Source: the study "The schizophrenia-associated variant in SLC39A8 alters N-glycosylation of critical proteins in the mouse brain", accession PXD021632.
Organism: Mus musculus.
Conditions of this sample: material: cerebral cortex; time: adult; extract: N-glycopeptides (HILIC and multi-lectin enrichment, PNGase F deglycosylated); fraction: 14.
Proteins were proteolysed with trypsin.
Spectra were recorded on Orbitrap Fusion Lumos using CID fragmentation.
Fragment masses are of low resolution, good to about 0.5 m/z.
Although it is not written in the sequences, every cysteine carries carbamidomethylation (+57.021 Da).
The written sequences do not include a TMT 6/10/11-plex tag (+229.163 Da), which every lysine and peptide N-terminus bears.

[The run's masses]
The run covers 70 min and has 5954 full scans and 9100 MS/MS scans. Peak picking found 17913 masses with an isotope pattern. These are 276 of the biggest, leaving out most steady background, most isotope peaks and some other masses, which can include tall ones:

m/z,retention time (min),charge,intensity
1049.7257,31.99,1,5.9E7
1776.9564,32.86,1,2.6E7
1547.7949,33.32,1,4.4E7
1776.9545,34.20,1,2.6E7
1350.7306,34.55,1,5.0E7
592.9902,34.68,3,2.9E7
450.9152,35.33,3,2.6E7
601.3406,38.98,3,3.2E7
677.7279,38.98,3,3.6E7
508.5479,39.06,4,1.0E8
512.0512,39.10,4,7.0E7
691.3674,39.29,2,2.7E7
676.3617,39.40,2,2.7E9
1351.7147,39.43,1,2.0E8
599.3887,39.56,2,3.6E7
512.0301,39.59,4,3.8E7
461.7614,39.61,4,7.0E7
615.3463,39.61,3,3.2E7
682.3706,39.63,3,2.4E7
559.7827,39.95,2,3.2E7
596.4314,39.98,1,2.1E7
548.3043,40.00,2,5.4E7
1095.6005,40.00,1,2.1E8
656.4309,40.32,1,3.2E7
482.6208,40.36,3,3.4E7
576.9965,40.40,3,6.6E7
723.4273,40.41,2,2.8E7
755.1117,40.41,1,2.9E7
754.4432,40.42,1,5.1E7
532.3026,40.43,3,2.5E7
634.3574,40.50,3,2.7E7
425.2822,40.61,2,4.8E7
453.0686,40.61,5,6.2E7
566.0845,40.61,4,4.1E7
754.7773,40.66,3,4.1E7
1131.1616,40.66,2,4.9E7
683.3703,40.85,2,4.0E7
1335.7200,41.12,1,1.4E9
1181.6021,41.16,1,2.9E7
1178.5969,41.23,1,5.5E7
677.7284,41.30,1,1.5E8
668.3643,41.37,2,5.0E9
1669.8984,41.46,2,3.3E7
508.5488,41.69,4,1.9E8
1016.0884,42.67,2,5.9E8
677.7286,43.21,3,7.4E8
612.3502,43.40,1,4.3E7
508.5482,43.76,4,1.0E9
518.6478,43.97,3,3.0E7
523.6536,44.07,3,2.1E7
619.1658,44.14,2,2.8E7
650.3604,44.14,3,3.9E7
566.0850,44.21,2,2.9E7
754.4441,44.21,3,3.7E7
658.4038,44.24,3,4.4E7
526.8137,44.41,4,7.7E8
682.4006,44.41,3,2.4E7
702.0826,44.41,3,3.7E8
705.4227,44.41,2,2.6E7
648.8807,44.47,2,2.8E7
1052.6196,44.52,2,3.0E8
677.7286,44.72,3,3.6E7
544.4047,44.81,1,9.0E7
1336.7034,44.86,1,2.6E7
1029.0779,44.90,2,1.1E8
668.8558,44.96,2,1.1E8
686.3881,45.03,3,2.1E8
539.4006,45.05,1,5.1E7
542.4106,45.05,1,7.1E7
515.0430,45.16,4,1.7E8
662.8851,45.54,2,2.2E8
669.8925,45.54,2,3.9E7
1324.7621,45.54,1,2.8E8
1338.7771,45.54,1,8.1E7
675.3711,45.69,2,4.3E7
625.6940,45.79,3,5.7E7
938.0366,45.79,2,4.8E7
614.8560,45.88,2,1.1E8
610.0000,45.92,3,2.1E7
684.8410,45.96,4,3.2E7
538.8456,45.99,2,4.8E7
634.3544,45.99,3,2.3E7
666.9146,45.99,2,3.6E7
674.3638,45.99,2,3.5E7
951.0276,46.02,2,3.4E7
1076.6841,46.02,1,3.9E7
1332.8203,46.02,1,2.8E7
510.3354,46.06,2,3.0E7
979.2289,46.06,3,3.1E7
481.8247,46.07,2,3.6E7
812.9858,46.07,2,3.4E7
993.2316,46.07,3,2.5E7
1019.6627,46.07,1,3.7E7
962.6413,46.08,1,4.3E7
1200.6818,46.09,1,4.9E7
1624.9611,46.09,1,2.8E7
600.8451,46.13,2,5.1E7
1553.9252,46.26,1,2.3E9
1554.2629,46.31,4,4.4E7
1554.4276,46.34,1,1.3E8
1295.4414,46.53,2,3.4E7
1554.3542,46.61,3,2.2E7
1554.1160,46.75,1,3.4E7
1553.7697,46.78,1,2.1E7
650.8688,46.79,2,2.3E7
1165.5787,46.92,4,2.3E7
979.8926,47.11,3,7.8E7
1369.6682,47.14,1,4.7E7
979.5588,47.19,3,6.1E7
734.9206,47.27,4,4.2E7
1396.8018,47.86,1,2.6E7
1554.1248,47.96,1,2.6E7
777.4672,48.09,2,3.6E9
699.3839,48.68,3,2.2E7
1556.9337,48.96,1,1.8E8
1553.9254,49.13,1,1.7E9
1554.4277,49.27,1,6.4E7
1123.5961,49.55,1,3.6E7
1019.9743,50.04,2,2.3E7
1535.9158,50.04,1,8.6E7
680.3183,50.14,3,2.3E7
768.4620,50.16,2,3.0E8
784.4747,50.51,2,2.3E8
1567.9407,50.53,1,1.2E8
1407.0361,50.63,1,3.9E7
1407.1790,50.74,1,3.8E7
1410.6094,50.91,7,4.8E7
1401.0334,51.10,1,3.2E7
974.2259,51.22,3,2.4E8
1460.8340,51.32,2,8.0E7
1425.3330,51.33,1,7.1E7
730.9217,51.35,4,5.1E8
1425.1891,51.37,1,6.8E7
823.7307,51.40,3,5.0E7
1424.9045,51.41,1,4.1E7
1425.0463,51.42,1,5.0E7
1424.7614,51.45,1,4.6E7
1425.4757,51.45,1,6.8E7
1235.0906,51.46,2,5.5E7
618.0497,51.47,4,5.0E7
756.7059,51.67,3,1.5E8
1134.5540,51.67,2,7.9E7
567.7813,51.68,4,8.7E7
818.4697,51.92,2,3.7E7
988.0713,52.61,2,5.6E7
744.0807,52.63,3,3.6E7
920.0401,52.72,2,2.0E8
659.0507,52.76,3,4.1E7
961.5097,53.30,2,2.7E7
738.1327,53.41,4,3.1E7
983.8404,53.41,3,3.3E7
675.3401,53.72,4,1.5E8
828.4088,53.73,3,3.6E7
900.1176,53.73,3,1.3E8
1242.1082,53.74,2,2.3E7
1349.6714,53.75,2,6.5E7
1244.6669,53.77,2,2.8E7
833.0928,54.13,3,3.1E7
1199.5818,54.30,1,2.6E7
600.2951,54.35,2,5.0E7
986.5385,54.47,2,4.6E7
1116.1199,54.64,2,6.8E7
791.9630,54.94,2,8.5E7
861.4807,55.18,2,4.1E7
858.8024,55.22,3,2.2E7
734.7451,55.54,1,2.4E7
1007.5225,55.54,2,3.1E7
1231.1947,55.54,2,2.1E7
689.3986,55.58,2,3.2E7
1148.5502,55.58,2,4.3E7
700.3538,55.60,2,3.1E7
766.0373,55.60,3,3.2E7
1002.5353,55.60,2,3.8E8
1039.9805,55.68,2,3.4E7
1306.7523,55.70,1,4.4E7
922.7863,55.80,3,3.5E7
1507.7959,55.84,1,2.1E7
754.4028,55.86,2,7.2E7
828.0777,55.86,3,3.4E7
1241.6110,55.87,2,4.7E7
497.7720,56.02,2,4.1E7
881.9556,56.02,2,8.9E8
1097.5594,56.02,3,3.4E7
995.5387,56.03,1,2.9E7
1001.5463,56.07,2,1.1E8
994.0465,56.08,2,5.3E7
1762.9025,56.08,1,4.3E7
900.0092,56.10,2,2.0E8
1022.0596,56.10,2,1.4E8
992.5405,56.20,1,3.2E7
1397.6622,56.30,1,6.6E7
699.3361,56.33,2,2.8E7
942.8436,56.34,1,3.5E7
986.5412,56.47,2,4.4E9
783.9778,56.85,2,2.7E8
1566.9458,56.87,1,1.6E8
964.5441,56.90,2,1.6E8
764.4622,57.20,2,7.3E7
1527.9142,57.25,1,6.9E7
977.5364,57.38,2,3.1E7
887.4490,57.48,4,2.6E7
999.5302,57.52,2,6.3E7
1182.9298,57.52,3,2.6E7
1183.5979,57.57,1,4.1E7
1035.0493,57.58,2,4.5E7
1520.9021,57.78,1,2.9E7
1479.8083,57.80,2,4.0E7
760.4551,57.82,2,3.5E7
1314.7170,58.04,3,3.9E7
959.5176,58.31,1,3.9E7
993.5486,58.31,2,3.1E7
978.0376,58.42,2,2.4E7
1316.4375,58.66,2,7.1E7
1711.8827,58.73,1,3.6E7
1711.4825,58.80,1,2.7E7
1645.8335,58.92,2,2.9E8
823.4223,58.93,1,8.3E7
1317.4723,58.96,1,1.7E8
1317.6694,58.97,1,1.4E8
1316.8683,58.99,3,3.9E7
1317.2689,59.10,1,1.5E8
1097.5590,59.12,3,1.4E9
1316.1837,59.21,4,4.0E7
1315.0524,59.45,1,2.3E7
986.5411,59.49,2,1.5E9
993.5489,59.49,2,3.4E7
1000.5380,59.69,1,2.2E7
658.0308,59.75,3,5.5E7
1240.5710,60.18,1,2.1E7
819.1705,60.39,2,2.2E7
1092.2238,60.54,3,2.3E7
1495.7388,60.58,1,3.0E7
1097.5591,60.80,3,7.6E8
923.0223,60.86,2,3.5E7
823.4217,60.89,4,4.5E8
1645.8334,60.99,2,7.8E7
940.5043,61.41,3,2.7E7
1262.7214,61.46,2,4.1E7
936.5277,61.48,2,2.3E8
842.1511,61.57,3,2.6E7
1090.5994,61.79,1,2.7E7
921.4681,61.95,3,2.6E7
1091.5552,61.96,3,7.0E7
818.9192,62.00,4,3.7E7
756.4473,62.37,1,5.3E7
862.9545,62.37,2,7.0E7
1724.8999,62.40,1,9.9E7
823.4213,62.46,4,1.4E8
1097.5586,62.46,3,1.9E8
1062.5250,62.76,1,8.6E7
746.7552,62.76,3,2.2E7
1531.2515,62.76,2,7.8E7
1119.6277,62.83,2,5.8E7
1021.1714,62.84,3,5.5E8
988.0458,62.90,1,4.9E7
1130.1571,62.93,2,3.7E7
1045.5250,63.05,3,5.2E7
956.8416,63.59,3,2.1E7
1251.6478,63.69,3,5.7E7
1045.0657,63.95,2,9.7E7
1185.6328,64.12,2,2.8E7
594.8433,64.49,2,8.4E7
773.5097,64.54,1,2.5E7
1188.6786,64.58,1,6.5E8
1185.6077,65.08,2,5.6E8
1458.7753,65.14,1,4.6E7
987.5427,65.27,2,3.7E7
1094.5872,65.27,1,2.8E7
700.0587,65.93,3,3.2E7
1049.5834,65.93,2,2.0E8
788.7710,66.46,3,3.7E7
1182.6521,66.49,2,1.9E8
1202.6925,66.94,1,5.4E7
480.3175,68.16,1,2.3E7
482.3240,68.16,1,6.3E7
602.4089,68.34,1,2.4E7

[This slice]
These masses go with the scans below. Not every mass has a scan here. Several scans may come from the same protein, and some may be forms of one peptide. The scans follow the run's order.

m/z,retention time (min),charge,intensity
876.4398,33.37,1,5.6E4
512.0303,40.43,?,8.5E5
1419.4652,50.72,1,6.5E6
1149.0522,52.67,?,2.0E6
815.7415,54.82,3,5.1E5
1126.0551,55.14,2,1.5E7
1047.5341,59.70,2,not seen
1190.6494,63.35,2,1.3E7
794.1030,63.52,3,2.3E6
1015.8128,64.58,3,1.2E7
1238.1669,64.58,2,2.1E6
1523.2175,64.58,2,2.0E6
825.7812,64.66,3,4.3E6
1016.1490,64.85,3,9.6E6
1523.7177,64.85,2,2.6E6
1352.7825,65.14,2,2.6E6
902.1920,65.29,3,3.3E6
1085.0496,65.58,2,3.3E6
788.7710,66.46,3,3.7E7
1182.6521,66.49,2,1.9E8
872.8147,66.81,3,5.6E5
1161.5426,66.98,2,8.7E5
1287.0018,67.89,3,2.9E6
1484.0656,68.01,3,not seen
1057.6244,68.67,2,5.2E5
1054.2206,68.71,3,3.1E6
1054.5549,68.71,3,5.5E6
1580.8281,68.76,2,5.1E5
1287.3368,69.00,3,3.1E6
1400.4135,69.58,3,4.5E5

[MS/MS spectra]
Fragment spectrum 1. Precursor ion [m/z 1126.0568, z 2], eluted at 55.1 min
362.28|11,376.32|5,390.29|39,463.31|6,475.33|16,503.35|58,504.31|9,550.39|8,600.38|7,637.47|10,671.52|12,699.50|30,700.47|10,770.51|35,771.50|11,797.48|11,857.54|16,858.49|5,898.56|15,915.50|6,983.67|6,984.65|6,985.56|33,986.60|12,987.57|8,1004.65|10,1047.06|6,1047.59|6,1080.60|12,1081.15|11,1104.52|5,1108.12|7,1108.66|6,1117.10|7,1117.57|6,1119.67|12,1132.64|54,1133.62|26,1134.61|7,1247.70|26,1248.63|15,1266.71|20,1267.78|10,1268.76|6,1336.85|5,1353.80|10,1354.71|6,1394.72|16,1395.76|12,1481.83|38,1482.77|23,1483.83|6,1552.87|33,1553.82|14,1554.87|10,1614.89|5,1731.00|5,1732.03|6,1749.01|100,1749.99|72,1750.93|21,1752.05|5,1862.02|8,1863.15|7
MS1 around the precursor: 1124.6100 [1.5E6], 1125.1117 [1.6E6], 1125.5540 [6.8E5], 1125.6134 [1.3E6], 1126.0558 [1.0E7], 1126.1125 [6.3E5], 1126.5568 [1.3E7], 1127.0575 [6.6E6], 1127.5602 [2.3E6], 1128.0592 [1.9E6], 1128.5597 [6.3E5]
What each peak is: 362.28 a1, 376.32 y1, 390.29 b1, 463.31 y2, 475.33 a2, 503.35 b2, 504.31 b2 13C, 550.39 y3, 600.38 b3, 637.47 y4, 671.52 a4, 699.50 b4, 700.47 b4 13C, 770.51 b5, 771.50 b5 13C, 797.48 y5, 857.54 b6, 858.49 b6 13C, 898.56 y6, 985.56 y7, 1004.65 b7, 1117.10 precursor-18^2, 1119.67 b8, 1132.64 y8, 1133.62 y8 13C, 1247.70 y9, 1248.63 y9 13C, 1266.71 b9, 1267.78 b9 13C, 1336.85 b10-17, 1353.80 b10, 1354.71 b10 13C, 1394.72 y10, 1395.76 y10 13C, 1481.83 y11, 1482.77 y11 13C, 1552.87 y12, 1553.82 y12 13C, 1614.89 b12, 1731.00 y14-18, 1732.03 y14-18 13C, 1749.01 y14, 1749.99 y14 13C, 1862.02 y15, 1863.15 y15 13C
Possible peptides:
  CLPVASFN(+0.98)FSTCSSSK (prob. 99%)

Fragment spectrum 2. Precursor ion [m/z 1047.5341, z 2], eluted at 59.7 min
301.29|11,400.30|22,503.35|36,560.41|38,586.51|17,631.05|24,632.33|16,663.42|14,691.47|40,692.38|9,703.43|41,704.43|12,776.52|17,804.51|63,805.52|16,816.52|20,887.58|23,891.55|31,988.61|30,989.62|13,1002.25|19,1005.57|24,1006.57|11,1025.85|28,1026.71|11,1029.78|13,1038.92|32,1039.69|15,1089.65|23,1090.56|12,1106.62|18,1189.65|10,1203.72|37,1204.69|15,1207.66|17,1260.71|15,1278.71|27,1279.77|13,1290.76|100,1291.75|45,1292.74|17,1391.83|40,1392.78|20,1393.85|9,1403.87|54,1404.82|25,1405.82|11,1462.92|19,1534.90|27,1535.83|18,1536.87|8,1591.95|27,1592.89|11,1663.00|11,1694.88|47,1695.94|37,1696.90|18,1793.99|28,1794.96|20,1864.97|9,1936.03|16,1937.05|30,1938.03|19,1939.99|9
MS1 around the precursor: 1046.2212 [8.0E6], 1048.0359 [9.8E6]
What each peak is: 301.29 b1, 400.30 b2, 503.35 y4, 560.41 b3, 632.33 y5, 663.42 a4, 691.47 b4, 692.38 b4 13C, 703.43 y6, 704.43 y6 13C, 776.52 a5, 804.51 b5, 805.52 b5 13C, 816.52 y7, 887.58 y8, 891.55 b6, 988.61 y9, 989.62 y9 13C, 1005.57 b7, 1006.57 b7 13C, 1038.92 precursor-18^2, 1089.65 y10, 1090.56 y10 13C, 1106.62 b8, 1189.65 b9-18, 1203.72 y11, 1204.69 y11 13C, 1207.66 b9, 1260.71 b10-18, 1278.71 b10, 1279.77 b10 13C, 1290.76 y12, 1291.75 y12 13C, 1391.83 b11, 1392.78 b11 13C, 1403.87 y13, 1404.82 y13 13C, 1462.92 b12, 1534.90 y14, 1535.83 y14 13C, 1591.95 b13, 1592.89 b13 13C, 1663.00 b14, 1694.88 y15, 1695.94 y15 13C, 1793.99 y16, 1794.96 y16 13C
Possible peptides:
  AVCMLSNTTAIAEAWAR (prob. 99%)

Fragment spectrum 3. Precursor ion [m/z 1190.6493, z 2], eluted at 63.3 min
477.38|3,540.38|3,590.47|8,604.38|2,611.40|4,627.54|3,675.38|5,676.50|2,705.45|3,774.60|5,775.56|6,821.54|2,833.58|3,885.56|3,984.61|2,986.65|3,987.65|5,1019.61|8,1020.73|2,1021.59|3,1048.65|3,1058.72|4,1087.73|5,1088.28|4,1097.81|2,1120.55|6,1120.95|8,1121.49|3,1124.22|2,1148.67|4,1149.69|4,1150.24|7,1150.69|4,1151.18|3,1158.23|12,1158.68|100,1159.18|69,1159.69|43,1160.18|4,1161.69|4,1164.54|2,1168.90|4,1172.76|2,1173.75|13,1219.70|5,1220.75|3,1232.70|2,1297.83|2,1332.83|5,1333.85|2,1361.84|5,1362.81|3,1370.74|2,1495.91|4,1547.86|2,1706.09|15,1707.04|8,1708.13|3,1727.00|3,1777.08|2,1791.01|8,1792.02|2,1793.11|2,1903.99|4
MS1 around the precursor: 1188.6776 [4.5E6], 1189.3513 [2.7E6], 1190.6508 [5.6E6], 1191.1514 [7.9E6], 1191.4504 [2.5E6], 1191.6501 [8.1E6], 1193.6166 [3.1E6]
What each peak is: 477.38 y2, 590.47 y3, 604.38 b3, 675.38 b4, 676.50 b4 13C, 705.45 y4, 833.58 y5, 885.56 b6, 1019.61 y6, 1048.65 b7, 1148.67 y7, 1161.69 b8, 1219.70 y8, 1220.75 y8 13C, 1232.70 b9, 1332.83 y9, 1361.84 b10, 1362.81 b10 13C, 1495.91 y10, 1547.86 b11, 1706.09 y12, 1707.04 y12 13C, 1777.08 y13, 1791.01 b13, 1792.02 b13 13C, 1903.99 b14
Possible peptides:
  LM(+15.99)NAPLYLAEWQN(+0.98)ITK (prob. 98%)

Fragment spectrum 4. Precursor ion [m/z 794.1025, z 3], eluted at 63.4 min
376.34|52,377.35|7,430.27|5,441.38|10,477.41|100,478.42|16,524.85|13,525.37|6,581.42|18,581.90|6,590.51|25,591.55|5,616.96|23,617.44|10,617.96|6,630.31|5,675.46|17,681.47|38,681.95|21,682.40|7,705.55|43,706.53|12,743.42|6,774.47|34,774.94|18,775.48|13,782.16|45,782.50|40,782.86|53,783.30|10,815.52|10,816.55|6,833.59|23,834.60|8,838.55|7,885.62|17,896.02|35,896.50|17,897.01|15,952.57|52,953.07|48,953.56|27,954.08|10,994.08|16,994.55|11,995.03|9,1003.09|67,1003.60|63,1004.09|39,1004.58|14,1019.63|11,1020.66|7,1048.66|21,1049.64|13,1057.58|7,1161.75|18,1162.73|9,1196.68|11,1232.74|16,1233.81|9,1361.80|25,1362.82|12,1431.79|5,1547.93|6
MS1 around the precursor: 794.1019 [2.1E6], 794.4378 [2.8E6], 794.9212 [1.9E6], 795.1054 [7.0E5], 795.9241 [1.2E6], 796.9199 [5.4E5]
Same neutral mass as scan 3, in a different charge state and at about the same time. Recurring here: scan 3's b9, b10, b11, y2, y3, y4, y5 and y6.
What each peak is: 376.34 y1, 377.35 y1 13C, 477.41 y2, 478.42 y2 13C, 524.85 b7^2, 581.42 b8^2, 590.51 y3, 591.55 y3 13C, 616.96 b9^2, 675.46 b4, 681.47 b10^2, 705.55 y4, 706.53 y4 13C, 774.47 b11^2, 815.52 y5-18, 833.59 y5, 834.60 y5 13C, 838.55 b12^2, 885.62 b6, 896.02 b13^2, 952.57 b14^2, 994.08 b15-18^2, 1003.09 b15^2, 1019.63 y6, 1048.66 b7, 1049.64 b7 13C, 1161.75 b8, 1162.73 b8 13C, 1232.74 b9, 1233.81 b9 13C, 1361.80 b10, 1362.82 b10 13C, 1547.93 b11
Possible peptides:
  LM(+15.99)NAPLYLAEWQN(+0.98)ITK (prob. 98%)

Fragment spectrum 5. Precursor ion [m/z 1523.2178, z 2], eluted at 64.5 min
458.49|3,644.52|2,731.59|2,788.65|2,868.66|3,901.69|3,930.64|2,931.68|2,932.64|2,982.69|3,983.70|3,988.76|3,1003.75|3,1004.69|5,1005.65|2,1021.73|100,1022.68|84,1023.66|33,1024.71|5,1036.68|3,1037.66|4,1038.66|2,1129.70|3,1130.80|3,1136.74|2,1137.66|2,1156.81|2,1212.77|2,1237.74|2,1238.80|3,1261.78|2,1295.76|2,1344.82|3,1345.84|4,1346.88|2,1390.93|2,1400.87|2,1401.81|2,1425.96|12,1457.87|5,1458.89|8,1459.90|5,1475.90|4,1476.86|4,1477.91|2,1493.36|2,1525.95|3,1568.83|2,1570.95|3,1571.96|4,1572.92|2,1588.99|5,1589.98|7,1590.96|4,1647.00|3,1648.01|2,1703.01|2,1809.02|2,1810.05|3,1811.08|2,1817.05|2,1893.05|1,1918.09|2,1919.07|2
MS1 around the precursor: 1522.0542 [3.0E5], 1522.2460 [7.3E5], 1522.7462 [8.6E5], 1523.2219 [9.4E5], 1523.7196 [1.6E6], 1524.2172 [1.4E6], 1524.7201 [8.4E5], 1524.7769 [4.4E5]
What each peak is: 458.49 b2, 644.52 b3, 731.59 b4, 868.66 b5, 982.69 b6, 983.70 b6 13C, 1003.75 y8-18, 1004.69 y8-17, 1005.65 y8-17 13C, 1021.73 y8, 1129.70 b7, 1130.80 b7 13C, 1136.74 y9, 1137.66 y9 13C, 1212.77 b8-18, 1237.74 y10, 1344.82 b9, 1400.87 y11, 1401.81 y11 13C, 1458.89 b10-17, 1459.90 b10-17 13C, 1475.90 b10, 1476.86 b10 13C, 1571.96 b11-17, 1572.92 b11-17 13C, 1588.99 b11, 1809.02 b13, 1893.05 b14-17
Possible peptides:
  LDWSHNFTNMLGYTDPQFTELMR (prob. 99%)

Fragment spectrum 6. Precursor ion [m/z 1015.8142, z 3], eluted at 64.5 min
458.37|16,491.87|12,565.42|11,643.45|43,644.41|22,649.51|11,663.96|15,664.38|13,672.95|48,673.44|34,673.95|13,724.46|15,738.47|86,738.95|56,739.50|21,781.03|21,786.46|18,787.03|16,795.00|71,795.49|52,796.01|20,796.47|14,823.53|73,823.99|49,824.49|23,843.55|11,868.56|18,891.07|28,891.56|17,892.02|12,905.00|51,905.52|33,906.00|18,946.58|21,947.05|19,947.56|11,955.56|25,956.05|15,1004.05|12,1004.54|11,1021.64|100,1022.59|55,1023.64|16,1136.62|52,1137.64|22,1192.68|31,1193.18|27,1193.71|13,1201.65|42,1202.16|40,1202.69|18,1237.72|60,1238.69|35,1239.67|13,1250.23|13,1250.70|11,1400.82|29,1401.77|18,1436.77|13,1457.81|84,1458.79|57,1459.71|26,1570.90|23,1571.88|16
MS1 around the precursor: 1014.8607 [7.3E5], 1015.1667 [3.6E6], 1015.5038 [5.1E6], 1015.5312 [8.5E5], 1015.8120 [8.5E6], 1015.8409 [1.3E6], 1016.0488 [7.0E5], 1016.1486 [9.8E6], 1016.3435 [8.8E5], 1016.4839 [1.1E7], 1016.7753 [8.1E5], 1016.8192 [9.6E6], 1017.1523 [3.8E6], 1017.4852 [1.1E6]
Same neutral mass as scan 5, at another charge and at about the same time. Shared peaks include scan 5's b2, b5, y8, y9, y10 and y11.
What each peak is: 458.37 b2, 491.87 b6^2, 565.42 b7^2, 649.51 y5, 672.95 b9^2, 738.47 b10^2, 795.00 b11^2, 796.47 y6, 823.53 b12^2, 868.56 b5, 905.00 b13^2, 946.58 b14-18^2, 955.56 b14^2, 1004.05 b15-18^2, 1021.64 y8, 1022.59 y8 13C, 1136.62 y9, 1137.64 y9 13C, 1201.65 y20^2, 1237.72 y10, 1238.69 y10 13C, 1400.82 y11, 1401.77 y11 13C, 1457.81 y12, 1458.79 y12 13C, 1570.90 y13, 1571.88 y13 13C
Possible peptides:
  LDWSHNFTNMLGYTDPQFTELMR (prob. 99%)

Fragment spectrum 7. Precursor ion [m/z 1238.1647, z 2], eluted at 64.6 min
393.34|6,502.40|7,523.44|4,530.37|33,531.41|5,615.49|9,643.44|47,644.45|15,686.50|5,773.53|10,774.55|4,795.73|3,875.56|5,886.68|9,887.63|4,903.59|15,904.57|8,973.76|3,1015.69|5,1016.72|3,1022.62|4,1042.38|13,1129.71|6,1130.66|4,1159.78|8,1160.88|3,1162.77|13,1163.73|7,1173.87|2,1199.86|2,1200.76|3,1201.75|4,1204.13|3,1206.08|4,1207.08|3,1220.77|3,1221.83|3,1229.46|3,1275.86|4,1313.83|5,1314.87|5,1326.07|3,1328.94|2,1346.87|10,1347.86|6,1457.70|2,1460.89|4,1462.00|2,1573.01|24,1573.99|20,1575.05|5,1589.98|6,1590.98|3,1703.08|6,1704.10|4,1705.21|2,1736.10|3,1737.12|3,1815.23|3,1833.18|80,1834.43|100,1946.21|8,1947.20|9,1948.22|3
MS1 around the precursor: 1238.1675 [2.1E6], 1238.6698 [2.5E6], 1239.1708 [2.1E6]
What each peak is: 393.34 b1, 502.40 a2, 523.44 y2, 530.37 b2, 531.41 b2 13C, 615.49 a3, 643.44 b3, 644.45 b3 13C, 686.50 y3, 773.53 y4, 774.55 y4 13C, 875.56 a5, 886.68 y5, 887.63 y5 13C, 903.59 b5, 904.57 b5 13C, 973.76 y14^2, 1015.69 y6, 1016.72 y6 13C, 1042.38 y15^2, 1129.71 b7, 1130.66 b7 13C, 1162.77 y7, 1163.73 y7 13C, 1200.76 b8, 1229.46 precursor-18^2, 1275.86 y8, 1313.83 b9, 1314.87 b9 13C, 1328.94 y9-18, 1346.87 y9, 1347.86 y9 13C, 1460.89 b10, 1462.00 b10 13C, 1573.01 y11, 1573.99 y11 13C, 1589.98 b11, 1590.98 b11 13C, 1703.08 b12, 1704.10 b12 13C, 1736.10 y12, 1737.12 y12 13C, 1815.23 y13-18, 1833.18 y13, 1946.21 y14, 1947.20 y14 13C
Possible peptides:
  YHLPYPEAIFEISYFK (prob. 99%)

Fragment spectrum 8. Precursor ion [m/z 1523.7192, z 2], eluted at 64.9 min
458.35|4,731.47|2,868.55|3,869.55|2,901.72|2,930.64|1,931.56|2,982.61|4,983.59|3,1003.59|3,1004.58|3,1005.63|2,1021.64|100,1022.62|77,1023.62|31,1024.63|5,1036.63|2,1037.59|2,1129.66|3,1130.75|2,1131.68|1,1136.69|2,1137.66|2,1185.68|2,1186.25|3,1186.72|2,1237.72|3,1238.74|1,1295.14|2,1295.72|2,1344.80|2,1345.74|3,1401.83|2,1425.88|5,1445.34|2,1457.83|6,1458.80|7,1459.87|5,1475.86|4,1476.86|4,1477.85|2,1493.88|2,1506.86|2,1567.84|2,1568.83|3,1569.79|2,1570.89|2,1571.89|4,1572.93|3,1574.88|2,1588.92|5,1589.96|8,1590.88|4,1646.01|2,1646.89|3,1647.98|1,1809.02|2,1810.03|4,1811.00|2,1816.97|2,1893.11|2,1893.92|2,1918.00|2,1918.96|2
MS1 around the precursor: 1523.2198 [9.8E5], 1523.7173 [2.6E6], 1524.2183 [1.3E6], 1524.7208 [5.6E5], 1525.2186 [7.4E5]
What each peak is: 458.35 b2, 731.47 b4, 868.55 b5, 869.55 b5 13C, 982.61 b6, 1003.59 y8-18, 1021.64 y8, 1022.62 y8 13C, 1129.66 b7, 1130.75 b7 13C, 1136.69 y9, 1237.72 y10, 1238.74 y10 13C, 1345.74 b9, 1457.83 y12, 1458.80 b10-18, 1476.86 b10, 1477.85 b10 13C, 1570.89 y13, 1571.89 b11-18, 1589.96 b11, 1590.88 b11 13C, 1646.89 b12, 1647.98 b12 13C, 1810.03 b13, 1811.00 b13 13C, 1816.97 y15, 1893.92 b14-17
Possible peptides:
  LDWSHNFTN(+0.98)MLGYTDPQFTELMR (prob. 40%)
  LDWSHNFTNMLGYTDPQ(+0.98)FTELMR (prob. 25%)
  something else (prob. 35%)

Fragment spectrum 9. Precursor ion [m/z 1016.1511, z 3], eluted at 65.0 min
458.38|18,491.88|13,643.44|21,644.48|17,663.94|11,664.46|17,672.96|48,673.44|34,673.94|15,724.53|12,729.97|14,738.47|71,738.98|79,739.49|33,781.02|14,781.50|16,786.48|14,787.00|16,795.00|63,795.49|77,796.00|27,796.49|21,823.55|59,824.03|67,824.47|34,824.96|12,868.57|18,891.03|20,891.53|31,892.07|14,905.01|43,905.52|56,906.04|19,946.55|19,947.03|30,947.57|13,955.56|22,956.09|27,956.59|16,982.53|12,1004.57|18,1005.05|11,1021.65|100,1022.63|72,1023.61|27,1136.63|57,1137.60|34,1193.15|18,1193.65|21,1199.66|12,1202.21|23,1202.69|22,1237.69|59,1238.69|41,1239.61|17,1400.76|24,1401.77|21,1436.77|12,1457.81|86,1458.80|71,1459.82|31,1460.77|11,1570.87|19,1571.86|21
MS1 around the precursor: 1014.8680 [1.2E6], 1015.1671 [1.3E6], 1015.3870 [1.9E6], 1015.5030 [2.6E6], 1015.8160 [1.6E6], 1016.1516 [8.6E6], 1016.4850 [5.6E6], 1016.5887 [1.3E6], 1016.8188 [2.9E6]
What each peak is: 458.38 b2, 491.88 b6^2, 672.96 b9^2, 738.47 b10^2, 795.00 b11^2, 796.49 y6, 823.55 b12^2, 868.57 b5, 905.01 b13^2, 946.55 b14-18^2, 955.56 b14^2, 982.53 b6, 1021.65 y8, 1022.63 y8 13C, 1136.63 y9, 1137.60 y9 13C, 1202.69 a8, 1237.69 y10, 1238.69 y10 13C, 1400.76 y11, 1401.77 y11 13C, 1457.81 y12 or b10-18, 1570.87 y13, 1571.86 b11-17
Possible peptides:
  LDWSHNFTNMLGYTDPQFTELMR via the M+1 peak (prob. 70%)
  LDWSHNFTNMLGYTDPQ(+0.98)FTELMR (prob. 10%)
  LDWSHNFTN(+0.98)MLGYTDPQFTELMR (prob. 5%)
  something else (prob. 15%)

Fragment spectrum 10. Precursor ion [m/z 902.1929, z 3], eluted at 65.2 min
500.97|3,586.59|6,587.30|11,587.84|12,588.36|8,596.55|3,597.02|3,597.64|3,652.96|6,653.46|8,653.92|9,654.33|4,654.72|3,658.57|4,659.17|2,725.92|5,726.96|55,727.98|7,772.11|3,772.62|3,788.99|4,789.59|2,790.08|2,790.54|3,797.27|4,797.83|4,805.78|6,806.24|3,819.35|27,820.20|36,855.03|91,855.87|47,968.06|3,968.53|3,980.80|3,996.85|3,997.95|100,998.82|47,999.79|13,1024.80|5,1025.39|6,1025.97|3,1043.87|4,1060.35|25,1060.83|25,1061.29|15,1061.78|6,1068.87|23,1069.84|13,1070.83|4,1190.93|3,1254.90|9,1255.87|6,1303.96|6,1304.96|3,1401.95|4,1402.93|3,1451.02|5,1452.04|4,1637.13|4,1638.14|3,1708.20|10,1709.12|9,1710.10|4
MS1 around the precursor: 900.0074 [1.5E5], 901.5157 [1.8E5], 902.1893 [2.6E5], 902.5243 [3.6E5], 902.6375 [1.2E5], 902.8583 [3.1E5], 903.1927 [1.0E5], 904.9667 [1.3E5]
What each peak is: 586.59 y3, 587.84 b1, 819.35 b9^2, 980.80 y7-17, 997.95 y7, 998.82 y7 13C, 1024.80 b13^2, 1043.87 b5, 1068.87 y8, 1069.84 y8 13C, 1190.93 b6, 1254.90 y9, 1255.87 y9 13C, 1303.96 b7, 1304.96 b7 13C, 1401.95 y10, 1402.93 y10 13C, 1451.02 b8, 1452.04 b8 13C, 1637.13 b9, 1638.14 b9 13C, 1708.20 b10, 1709.12 b10 13C
Possible peptides:
  KEDLVFIFWAPENAPLK (prob. 95%)

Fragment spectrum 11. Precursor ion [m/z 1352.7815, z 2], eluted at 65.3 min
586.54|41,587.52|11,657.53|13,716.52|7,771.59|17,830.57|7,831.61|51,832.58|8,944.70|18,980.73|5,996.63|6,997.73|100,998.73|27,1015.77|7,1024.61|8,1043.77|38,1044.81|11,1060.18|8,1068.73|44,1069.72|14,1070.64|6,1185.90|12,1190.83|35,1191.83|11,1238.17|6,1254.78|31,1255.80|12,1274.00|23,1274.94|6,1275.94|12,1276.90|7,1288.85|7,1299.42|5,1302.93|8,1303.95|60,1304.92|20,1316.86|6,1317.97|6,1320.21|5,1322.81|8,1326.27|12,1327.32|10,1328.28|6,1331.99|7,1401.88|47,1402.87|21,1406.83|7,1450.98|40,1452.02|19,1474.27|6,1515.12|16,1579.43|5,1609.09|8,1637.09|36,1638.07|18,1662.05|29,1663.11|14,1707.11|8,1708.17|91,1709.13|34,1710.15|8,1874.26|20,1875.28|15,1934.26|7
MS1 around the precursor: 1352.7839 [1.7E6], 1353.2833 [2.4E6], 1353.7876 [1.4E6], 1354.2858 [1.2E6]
Same neutral mass as scan 10, in a different charge state and at about the same time. The peaks in common include that scan's b8, b9, b10, y3, y7, y8, y9 and y10.
What each peak is: 586.54 y3, 587.52 b1, 657.53 y4, 716.52 b2, 771.59 y5, 831.61 b3, 832.58 b3 13C, 944.70 b4, 980.73 y7-17, 997.73 y7, 998.73 y7 13C, 1015.77 a5, 1043.77 b5, 1044.81 b5 13C, 1068.73 y8, 1069.72 y8 13C, 1190.83 b6, 1191.83 b6 13C, 1254.78 y9, 1255.80 y9 13C, 1275.94 a7, 1303.95 b7, 1304.92 b7 13C, 1401.88 y10, 1402.87 y10 13C, 1450.98 b8, 1452.02 b8 13C, 1515.12 y11, 1609.09 a9, 1637.09 b9, 1638.07 b9 13C, 1662.05 y12, 1663.11 y12 13C, 1708.17 b10, 1709.13 b10 13C, 1874.26 y14, 1875.28 y14 13C, 1934.26 b12
Possible peptides:
  KEDLVFIFWAPENAPLK (prob. 99%)

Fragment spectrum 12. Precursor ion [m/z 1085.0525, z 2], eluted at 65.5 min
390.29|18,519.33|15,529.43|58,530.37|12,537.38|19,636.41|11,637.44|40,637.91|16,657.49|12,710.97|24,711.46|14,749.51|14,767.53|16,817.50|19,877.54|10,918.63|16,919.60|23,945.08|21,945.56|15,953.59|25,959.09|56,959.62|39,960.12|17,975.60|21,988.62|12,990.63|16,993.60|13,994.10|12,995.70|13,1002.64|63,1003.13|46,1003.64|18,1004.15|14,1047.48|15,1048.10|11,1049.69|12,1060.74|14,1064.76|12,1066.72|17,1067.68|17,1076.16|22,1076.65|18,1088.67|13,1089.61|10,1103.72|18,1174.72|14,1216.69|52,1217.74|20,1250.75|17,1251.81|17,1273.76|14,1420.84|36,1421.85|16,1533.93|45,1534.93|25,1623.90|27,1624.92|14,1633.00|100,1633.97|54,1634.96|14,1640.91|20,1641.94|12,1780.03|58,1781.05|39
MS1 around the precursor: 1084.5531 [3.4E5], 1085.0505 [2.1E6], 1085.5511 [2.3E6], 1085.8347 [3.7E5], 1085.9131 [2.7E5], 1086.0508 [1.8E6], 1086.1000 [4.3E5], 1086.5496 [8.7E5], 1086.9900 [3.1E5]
What each peak is: 390.29 y3, 519.33 y4-18, 529.43 b3, 530.37 b3 13C, 537.38 y4, 636.41 y5, 657.49 b4, 749.51 y6, 817.50 b5, 918.63 b6, 953.59 y8, 959.09 b15^2, 975.60 b7, 1002.64 b16^2, 1076.16 precursor-18^2, 1088.67 b8, 1089.61 b8 13C, 1216.69 b9, 1217.74 b9 13C, 1251.81 y11, 1273.76 b10, 1420.84 b11, 1421.85 b11 13C, 1533.93 b12, 1534.93 b12 13C, 1623.90 y14-17, 1624.92 y14-17 13C, 1633.00 b13, 1633.97 b13 13C, 1640.91 y14, 1641.94 y14 13C, 1780.03 b14, 1781.05 b14 13C
Possible peptides:
  LADQCTGLQGFLVFHSF (prob. 99%)

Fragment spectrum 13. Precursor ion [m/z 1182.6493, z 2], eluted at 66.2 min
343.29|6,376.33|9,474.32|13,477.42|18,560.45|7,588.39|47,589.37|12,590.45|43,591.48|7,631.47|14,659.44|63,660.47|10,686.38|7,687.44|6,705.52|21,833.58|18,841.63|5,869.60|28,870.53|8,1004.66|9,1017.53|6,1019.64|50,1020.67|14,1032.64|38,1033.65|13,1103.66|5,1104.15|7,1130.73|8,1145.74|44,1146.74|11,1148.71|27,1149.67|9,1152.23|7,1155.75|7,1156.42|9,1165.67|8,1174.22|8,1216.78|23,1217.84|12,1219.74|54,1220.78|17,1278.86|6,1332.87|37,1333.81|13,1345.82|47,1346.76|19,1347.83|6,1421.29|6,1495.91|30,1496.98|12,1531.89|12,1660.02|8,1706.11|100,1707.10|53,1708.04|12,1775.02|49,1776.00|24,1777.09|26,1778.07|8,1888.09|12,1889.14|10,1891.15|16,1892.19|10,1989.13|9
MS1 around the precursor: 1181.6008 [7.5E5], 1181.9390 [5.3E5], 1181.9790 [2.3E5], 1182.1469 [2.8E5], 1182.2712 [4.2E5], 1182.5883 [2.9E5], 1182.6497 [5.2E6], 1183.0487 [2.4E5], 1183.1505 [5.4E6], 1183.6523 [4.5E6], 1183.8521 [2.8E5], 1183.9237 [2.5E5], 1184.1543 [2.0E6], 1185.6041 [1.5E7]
Against scan 3, this peptide measures about 16.00 Da lighter. Recurring here: scan 3's y5, y6, y7, y8, y9, y10, y12 and y13. Moved by the same mass: that scan's b3 to 588.39, b4 to 659.44, b6 to 869.60, b7 to 1032.64, b8 to 1145.74.
What each peak is: 343.29 b1, 376.33 y1, 474.32 b2, 477.42 y2, 560.45 a3, 588.39 b3, 589.37 b3 13C, 590.45 y3, 591.48 y3 13C, 631.47 a4, 659.44 b4, 660.47 b4 13C, 705.52 y4, 833.58 y5, 841.63 a6, 869.60 b6, 870.53 b6 13C, 1004.66 a7, 1019.64 y6, 1020.67 y6 13C, 1032.64 b7, 1033.65 b7 13C, 1130.73 y7-18, 1145.74 b8, 1146.74 b8 13C, 1148.71 y7, 1149.67 y7 13C, 1216.78 b9, 1217.84 b9 13C, 1219.74 y8, 1220.78 y8 13C, 1332.87 y9, 1333.81 y9 13C, 1345.82 b10, 1346.76 b10 13C, 1495.91 y10, 1496.98 y10 13C, 1531.89 b11, 1660.02 b12, 1706.11 y12, 1707.10 y12 13C, 1775.02 b13, 1776.00 b13 13C, 1777.09 y13, 1778.07 y13 13C, 1888.09 b14, 1889.14 b14 13C, 1891.15 y14, 1892.19 y14 13C, 1989.13 b15
Possible peptides:
  LMNAPLYLAEWQN(+0.98)ITK (prob. 99%)

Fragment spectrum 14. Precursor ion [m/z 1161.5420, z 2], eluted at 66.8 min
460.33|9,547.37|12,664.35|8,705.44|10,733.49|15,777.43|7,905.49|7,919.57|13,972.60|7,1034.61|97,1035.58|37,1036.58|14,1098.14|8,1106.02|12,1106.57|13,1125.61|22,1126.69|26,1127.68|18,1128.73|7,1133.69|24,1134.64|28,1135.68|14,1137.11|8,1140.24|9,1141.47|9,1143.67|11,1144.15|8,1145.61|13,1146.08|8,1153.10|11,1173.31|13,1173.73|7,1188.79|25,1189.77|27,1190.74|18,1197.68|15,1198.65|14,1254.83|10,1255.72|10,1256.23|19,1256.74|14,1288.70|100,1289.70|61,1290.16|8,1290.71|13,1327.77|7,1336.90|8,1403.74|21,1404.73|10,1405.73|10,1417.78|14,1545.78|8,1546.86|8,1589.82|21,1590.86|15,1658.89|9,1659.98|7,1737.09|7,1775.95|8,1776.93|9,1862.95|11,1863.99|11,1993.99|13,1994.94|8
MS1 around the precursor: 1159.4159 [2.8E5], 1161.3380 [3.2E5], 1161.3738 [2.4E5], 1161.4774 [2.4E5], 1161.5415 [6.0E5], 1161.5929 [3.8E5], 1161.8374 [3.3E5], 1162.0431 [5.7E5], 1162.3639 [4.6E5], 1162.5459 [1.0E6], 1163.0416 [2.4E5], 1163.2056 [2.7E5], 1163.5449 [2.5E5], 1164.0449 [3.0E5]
What each peak is: 460.33 b2, 547.37 b3, 664.35 y6, 705.44 a4, 733.49 b4, 777.43 y7, 905.49 y8, 919.57 b5, 1034.61 b6, 1035.58 b6 13C, 1125.61 y10, 1197.68 b7, 1198.65 b7 13C, 1254.83 b8, 1288.70 y11, 1289.70 y11 13C, 1403.74 y12, 1404.73 y12 13C, 1417.78 b9, 1545.78 b10, 1546.86 b10 13C, 1589.82 y13, 1590.86 y13 13C, 1658.89 b11, 1659.98 b11 13C, 1775.95 y14, 1776.93 y14 13C, 1862.95 y15, 1863.99 y15 13C, 1993.99 y16, 1994.94 y16 13C
Possible peptides:
  VMSWWDYGYQITAMAN(+0.98)R (prob. 85%)
  something else (prob. 15%)

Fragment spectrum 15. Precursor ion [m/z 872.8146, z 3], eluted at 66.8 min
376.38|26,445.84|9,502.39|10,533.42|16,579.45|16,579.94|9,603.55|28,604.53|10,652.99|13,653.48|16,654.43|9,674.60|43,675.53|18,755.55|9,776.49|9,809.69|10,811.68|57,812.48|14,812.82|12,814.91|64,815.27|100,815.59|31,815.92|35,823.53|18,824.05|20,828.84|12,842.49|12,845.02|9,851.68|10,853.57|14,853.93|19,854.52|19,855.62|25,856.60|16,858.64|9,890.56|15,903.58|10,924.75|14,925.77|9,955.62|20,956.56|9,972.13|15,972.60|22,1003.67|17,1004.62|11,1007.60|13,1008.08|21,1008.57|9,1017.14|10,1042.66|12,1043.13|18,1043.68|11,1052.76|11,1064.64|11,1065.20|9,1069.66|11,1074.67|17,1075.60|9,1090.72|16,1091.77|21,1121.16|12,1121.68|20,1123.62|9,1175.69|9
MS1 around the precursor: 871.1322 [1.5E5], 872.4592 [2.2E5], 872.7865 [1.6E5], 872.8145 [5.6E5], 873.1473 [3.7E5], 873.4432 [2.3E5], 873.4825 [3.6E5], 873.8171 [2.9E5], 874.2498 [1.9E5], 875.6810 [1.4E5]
What each peak is: 376.38 y1, 533.42 b3, 603.55 y3, 604.53 y3 13C, 674.60 y4, 675.53 y4 13C, 811.68 y5, 812.48 y5 13C, 890.56 b7, 903.58 b15^2, 924.75 y6, 925.77 y6 13C, 972.13 b16^2, 1003.67 b8, 1004.62 b8 13C, 1007.60 b17^2, 1042.66 y17^2, 1052.76 y7, 1064.64 b18^2, 1074.67 b9, 1075.60 b9 13C, 1121.16 b19^2, 1175.69 b10
Possible peptides:
  TSN(+0.98)GTQALATFIEQLHANIK (prob. 95%)

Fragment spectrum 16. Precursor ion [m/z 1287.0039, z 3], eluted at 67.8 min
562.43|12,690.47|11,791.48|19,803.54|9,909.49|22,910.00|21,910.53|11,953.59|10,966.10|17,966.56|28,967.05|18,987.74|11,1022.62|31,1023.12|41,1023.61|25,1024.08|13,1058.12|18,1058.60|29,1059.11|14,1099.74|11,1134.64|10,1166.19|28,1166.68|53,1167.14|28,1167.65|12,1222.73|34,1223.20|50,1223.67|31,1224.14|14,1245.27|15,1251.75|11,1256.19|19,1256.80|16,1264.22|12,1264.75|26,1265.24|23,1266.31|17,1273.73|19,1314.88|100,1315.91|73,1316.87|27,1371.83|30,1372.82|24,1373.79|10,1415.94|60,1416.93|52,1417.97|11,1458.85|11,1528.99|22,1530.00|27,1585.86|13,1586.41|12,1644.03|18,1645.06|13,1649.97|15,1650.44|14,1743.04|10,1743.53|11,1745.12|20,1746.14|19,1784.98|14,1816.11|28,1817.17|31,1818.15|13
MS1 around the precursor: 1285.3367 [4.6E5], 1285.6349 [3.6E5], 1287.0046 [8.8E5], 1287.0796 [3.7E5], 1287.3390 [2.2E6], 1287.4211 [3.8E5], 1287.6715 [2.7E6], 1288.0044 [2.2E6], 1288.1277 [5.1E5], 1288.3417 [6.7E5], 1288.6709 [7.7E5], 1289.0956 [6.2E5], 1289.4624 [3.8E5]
What each peak is: 562.43 y2, 690.47 y3, 803.54 y4, 909.49 b14^2, 953.59 b6, 966.10 b15^2, 987.74 y6, 1022.62 b16^2, 1058.12 b17^2, 1099.74 y7-17 or b18-18^2, 1166.19 b19^2, 1222.73 b20^2, 1256.80 b9, 1264.22 b21-18^2, 1314.88 y9, 1315.91 y9 13C, 1371.83 b10, 1372.82 b10 13C, 1415.94 y10, 1416.93 y10 13C, 1458.85 b11, 1528.99 y11, 1644.03 y12, 1645.06 y12 13C, 1745.12 y13, 1746.14 y13 13C, 1816.11 y14, 1817.17 y14 13C
Possible peptides:
  ICTLVHTAMDSPM(+15.99)DLIATN(+0.98)ITPTEALLQWK (prob. 75%)
  ICTLVHTAM(+15.99)DSPMDLIATN(+0.98)ITPTEALLQWK (prob. 15%)

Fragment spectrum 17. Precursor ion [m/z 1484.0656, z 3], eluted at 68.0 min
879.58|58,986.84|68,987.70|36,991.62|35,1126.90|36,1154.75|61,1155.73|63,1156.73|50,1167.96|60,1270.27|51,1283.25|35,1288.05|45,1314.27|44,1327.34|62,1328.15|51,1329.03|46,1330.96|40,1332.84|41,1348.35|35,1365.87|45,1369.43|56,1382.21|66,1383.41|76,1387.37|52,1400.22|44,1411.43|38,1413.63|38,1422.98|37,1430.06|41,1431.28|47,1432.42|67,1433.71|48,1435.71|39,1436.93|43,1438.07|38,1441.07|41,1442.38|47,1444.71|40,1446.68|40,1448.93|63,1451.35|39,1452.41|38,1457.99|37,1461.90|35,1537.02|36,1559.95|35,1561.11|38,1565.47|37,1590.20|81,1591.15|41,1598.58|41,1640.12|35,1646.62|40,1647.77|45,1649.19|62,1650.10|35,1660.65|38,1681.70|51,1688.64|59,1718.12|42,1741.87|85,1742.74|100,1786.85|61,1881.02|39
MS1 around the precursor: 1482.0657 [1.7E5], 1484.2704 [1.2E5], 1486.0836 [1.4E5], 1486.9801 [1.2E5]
What each peak is: nothing assigned
Possible peptides: unknown

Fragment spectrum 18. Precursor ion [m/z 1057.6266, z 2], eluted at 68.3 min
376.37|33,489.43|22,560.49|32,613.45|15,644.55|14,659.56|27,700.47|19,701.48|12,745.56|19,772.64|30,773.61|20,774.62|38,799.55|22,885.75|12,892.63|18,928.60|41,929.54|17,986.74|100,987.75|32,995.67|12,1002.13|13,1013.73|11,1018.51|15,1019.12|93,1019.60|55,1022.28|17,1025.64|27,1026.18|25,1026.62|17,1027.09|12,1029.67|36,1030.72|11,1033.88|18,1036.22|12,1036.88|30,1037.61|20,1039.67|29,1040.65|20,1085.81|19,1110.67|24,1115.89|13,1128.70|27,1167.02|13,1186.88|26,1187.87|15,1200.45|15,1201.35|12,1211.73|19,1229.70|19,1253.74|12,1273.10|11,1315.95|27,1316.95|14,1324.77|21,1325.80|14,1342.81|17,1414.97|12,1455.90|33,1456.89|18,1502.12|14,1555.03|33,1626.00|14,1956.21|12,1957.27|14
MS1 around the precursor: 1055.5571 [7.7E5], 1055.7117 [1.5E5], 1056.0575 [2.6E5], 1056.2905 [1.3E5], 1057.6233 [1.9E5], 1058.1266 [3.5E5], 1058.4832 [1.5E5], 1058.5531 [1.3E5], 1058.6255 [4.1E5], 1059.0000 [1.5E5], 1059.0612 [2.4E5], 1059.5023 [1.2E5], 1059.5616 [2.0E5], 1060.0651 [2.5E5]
What each peak is: 376.37 y1, 489.43 y2, 560.49 y3, 613.45 b3, 659.56 y4, 700.47 b4, 772.64 y5, 799.55 b5, 885.75 y6, 928.60 b6, 929.54 b6 13C, 986.74 y7, 987.75 y7 13C, 1029.67 b7, 1030.72 b7 13C, 1085.81 y8, 1110.67 b8-18, 1128.70 b8, 1186.88 y9, 1187.87 y9 13C, 1211.73 b9-18, 1229.70 b9, 1315.95 y10, 1316.95 y10 13C, 1324.77 b10-18, 1325.80 b10-18 13C, 1342.81 b10, 1414.97 y11, 1455.90 b11, 1456.89 b11 13C, 1502.12 y12, 1555.03 b12, 1626.00 b13
Possible peptides:
  GYYSVETVTLLVALK (prob. 99%)

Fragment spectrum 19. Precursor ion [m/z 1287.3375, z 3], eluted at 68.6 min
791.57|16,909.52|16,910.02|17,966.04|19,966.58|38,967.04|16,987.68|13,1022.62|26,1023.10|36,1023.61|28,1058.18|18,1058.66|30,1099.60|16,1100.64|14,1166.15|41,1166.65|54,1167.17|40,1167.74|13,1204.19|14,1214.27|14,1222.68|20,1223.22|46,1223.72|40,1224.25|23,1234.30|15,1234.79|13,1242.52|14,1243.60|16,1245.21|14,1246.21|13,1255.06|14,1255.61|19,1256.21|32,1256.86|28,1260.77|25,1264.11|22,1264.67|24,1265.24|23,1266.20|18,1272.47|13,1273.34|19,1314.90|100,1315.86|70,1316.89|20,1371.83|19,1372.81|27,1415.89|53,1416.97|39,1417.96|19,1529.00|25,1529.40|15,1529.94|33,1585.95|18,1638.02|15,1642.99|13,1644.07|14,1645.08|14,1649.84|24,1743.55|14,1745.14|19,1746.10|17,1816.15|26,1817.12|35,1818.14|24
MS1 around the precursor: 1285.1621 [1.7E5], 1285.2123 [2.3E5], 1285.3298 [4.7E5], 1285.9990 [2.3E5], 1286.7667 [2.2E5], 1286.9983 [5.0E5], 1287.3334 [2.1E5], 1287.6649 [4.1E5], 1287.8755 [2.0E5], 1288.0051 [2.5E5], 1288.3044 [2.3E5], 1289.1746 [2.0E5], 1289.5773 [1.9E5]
What each peak is: 909.52 b14^2, 966.04 b15^2, 987.68 y6, 1022.62 b16^2, 1058.18 b17^2, 1166.15 b19^2, 1222.68 b20^2, 1256.86 b9, 1273.34 b21^2, 1314.90 y9, 1315.86 y9 13C, 1371.83 b10, 1415.89 y10, 1416.97 y10 13C, 1529.00 y11, 1644.07 y12, 1645.08 y12 13C, 1745.14 y13, 1746.10 y13 13C, 1816.15 y14, 1817.12 y14 13C
Possible peptides:
  ICTLVHTAMDSPM(+15.99)DLIATN(+0.98)ITPTEALLQWK via the M+1 peak (prob. 85%)
  something else (prob. 15%)

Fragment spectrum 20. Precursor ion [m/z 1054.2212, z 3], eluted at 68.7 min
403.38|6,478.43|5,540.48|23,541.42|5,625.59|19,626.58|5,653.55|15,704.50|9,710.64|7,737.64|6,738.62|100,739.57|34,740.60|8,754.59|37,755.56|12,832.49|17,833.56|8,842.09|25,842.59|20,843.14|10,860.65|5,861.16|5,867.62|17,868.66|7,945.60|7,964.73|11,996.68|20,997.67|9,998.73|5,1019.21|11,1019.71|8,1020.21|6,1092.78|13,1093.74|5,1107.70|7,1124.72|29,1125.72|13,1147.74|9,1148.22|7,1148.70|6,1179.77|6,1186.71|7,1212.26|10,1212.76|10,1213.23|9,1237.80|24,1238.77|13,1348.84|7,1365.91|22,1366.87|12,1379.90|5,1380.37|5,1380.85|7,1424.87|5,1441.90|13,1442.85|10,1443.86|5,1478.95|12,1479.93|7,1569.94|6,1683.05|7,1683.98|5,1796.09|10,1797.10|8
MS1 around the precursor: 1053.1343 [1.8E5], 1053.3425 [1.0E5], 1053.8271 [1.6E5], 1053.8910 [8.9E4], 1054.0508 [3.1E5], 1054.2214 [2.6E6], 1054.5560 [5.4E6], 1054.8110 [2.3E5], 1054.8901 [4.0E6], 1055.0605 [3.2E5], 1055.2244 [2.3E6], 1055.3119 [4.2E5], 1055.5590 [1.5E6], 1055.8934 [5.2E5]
What each peak is: 403.38 y3, 478.43 b2, 540.48 y4, 541.42 y4 13C, 625.59 b3, 626.58 b3 13C, 653.55 y5, 710.64 a4, 738.62 b4, 739.57 b4 13C, 754.59 y6, 755.56 y6 13C, 842.09 b12^2, 860.65 y14^2, 867.62 y7, 868.66 y7 13C, 964.73 b6, 996.68 y8, 997.67 y8 13C, 1019.21 b15^2, 1092.78 b7, 1093.74 b7 13C, 1107.70 y9-17, 1124.72 y9, 1125.72 y9 13C, 1147.74 b17^2, 1179.77 b8, 1212.26 y20^2, 1237.80 y10, 1238.77 y10 13C, 1348.84 y11-17, 1365.91 y11, 1366.87 y11 13C, 1379.90 b21^2, 1424.87 b10-17, 1441.90 b10, 1442.85 b10 13C, 1478.95 y12, 1479.93 y12 13C, 1569.94 b11, 1683.05 b12, 1683.98 b12 13C, 1796.09 b13, 1797.10 b13 13C
Possible peptides:
  FTFIPEQSFDQLLQLQEITLHNNR (prob. 99%)

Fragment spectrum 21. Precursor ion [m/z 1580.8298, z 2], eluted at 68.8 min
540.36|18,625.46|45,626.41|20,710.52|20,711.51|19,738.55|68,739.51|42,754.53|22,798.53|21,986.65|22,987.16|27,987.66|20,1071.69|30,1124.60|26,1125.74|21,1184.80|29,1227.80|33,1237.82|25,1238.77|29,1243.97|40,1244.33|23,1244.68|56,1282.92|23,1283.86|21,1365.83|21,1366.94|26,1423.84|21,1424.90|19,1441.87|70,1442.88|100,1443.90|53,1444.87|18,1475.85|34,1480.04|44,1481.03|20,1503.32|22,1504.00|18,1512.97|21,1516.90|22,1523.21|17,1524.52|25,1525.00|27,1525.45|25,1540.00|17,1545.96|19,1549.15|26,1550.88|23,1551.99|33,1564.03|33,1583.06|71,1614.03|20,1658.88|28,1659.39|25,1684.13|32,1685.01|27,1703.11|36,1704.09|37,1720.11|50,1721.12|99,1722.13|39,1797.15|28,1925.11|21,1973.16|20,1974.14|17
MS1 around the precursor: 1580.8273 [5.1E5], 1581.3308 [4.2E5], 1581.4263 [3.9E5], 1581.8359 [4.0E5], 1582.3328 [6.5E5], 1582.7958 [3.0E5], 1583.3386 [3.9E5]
Same neutral mass as scan 20, in a different charge state and at about the same time. The peaks in common include that scan's b3, b4, b10, y4, y6, y9, y10 and y11.
What each peak is: 540.36 y4, 625.46 b3, 626.41 b3 13C, 710.52 a4, 738.55 b4, 739.51 b4 13C, 754.53 y6, 1124.60 y9, 1125.74 y9 13C, 1237.82 y10, 1365.83 y11, 1423.84 b10-18, 1441.87 b10, 1551.99 b11-18, 1720.11 y14
Possible peptides:
  FTFIPEQSFDQLLQLQEITLHNNR (prob. 90%)

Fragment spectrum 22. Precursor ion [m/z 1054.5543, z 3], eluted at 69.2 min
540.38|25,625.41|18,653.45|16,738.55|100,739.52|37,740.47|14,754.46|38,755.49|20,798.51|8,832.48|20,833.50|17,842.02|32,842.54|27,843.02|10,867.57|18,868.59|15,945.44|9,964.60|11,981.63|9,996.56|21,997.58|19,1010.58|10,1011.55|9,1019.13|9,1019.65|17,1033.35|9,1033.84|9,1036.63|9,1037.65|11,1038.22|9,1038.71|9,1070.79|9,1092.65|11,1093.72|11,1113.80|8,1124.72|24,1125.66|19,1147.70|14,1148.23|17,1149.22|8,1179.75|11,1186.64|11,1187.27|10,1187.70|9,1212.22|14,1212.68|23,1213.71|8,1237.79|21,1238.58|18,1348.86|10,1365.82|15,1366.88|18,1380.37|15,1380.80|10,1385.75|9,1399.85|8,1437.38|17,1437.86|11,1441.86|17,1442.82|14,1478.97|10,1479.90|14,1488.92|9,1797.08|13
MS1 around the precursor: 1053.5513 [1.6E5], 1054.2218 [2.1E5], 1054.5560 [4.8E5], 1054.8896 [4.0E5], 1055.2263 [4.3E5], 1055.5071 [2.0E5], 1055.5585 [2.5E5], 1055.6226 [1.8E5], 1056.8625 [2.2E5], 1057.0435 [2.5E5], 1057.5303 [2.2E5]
What each peak is: 540.38 y4, 625.41 b3, 653.45 y5, 738.55 b4, 739.52 b4 13C, 754.46 y6, 755.49 y6 13C, 842.02 b12^2, 867.57 y7, 964.60 b6, 996.56 y8, 1019.13 b15^2, 1092.65 b7, 1124.72 y9, 1125.66 y9 13C, 1147.70 b17^2, 1179.75 b8, 1212.22 y20^2, 1237.79 y10, 1365.82 y11, 1441.86 b10, 1442.82 b10 13C, 1478.97 y12
Possible peptides:
  FTFIPEQSFDQLLQLQEITLHNNR via the M+1 peak (prob. 45%)
  FTFIPEQSFDQLLQLQ(+0.98)EITLHNNR (prob. 20%)
  FTFIPEQSFDQ(+0.98)LLQLQEITLHNNR (prob. 10%)
  FTFIPEQSFDQLLQ(+0.98)LQEITLHNNR (prob. 5%)
  something else (prob. 20%)

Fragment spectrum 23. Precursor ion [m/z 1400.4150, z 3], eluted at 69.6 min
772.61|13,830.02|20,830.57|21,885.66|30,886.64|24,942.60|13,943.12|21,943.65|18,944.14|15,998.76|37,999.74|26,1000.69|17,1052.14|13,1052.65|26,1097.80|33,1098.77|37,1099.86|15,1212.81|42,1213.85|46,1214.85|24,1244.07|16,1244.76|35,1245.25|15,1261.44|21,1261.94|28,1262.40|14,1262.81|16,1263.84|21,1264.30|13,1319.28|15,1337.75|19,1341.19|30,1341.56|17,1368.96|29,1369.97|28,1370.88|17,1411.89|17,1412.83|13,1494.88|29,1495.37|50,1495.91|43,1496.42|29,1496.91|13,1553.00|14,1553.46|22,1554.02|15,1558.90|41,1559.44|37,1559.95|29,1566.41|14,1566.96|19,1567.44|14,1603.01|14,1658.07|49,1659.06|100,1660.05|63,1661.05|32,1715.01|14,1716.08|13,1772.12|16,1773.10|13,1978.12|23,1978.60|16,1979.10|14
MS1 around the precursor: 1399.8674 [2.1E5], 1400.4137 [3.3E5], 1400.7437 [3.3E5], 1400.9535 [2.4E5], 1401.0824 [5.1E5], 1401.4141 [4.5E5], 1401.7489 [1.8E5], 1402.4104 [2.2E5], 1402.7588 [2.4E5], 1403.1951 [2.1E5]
What each peak is: 830.57 y5-18, 943.65 b11^2, 1213.85 b16^2, 1263.84 y20^2, 1337.75 b18^2
Possible peptides:
  LLWMDYHQKLVDQALLTM(+15.99)DTYLGQFPDIK (prob. 20%)
  VRQEKPALEYQMRPLGPSVM(+15.99)GLVAGTSGGSQTSHR (prob. 15%)
  something else (prob. 65%)

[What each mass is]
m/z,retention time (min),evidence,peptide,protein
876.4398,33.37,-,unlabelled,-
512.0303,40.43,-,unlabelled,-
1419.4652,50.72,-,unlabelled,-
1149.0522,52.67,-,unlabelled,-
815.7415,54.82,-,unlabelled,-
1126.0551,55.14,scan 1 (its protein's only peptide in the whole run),CLPVASFN(+0.98)FSTCSSSK,Adam22 (rests on one peptide)
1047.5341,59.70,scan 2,AVCMLSNTTAIAEAWAR,Tuba1a (or a close relative)
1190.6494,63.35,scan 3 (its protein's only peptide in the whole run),LM(+15.99)NAPLYLAEWQN(+0.98)ITK,Slc3a2 (rests on one peptide)
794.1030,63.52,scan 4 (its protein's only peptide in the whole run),LM(+15.99)NAPLYLAEWQN(+0.98)ITK,Slc3a2 (rests on one peptide)
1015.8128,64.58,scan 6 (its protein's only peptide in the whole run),LDWSHNFTNMLGYTDPQFTELMR,Cs (rests on one peptide)
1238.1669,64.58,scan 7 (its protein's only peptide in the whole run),YHLPYPEAIFEISYFK,Sirt2 (rests on one peptide)
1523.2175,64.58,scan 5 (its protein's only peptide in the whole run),LDWSHNFTNMLGYTDPQFTELMR,Cs (rests on one peptide)
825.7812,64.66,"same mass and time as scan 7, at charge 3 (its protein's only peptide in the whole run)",YHLPYPEAIFEISYFK,Sirt2 (rests on one peptide)
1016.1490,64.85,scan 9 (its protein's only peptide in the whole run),LDWSHNFTNMLGYTDPQFTELMR via the M+1 peak (modification uncertain),Cs (rests on one peptide)
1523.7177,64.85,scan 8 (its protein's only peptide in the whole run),LDWSHNFTN(+0.98)MLGYTDPQFTELMR (only a guess),"Cs, if the peptide is right (rests on one peptide)"
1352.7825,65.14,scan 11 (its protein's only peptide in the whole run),KEDLVFIFWAPENAPLK,Cfl1 (rests on one peptide)
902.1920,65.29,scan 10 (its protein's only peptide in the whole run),KEDLVFIFWAPENAPLK,Cfl1 (rests on one peptide)
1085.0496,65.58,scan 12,LADQCTGLQGFLVFHSF,Tuba1a (or a close relative)
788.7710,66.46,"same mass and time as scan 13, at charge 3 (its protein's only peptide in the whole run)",LMNAPLYLAEWQN(+0.98)ITK,Slc3a2 (rests on one peptide)
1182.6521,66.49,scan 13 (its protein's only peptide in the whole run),LMNAPLYLAEWQN(+0.98)ITK,Slc3a2 (rests on one peptide)
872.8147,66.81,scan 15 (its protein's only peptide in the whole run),TSN(+0.98)GTQALATFIEQLHANIK,Lama1 (rests on one peptide)
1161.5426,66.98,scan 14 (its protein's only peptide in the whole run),VMSWWDYGYQITAMAN(+0.98)R,Stt3a (rests on one peptide)
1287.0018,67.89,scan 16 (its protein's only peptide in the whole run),ICTLVHTAMDSPM(+15.99)DLIATN(+0.98)ITPTEALLQWK (site uncertain),Tnr (rests on one peptide)
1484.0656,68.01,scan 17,unlabelled,-
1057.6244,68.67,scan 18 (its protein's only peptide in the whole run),GYYSVETVTLLVALK,Ppp2ca (or a close relative) (rests on one peptide)
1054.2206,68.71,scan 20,FTFIPEQSFDQLLQLQEITLHNNR,Omg
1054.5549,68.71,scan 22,FTFIPEQSFDQLLQLQEITLHNNR via the M+1 peak (only a guess),"Omg, if the peptide is right"
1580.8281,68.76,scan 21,FTFIPEQSFDQLLQLQEITLHNNR,Omg
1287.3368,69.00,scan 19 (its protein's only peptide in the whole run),ICTLVHTAMDSPM(+15.99)DLIATN(+0.98)ITPTEALLQWK via the M+1 peak,Tnr (rests on one peptide)
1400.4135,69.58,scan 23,LLWMDYHQKLVDQALLTM(+15.99)DTYLGQFPDIK (only a guess),"Bin1, if the peptide is right"

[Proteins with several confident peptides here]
- Scans 2 and 12: 2 peptides of Tubulin alpha-1A chain (Tuba1a, P68369). These scans cover residues 125-141 and 374-390 of its 451 residues. Each could also come from a close relative.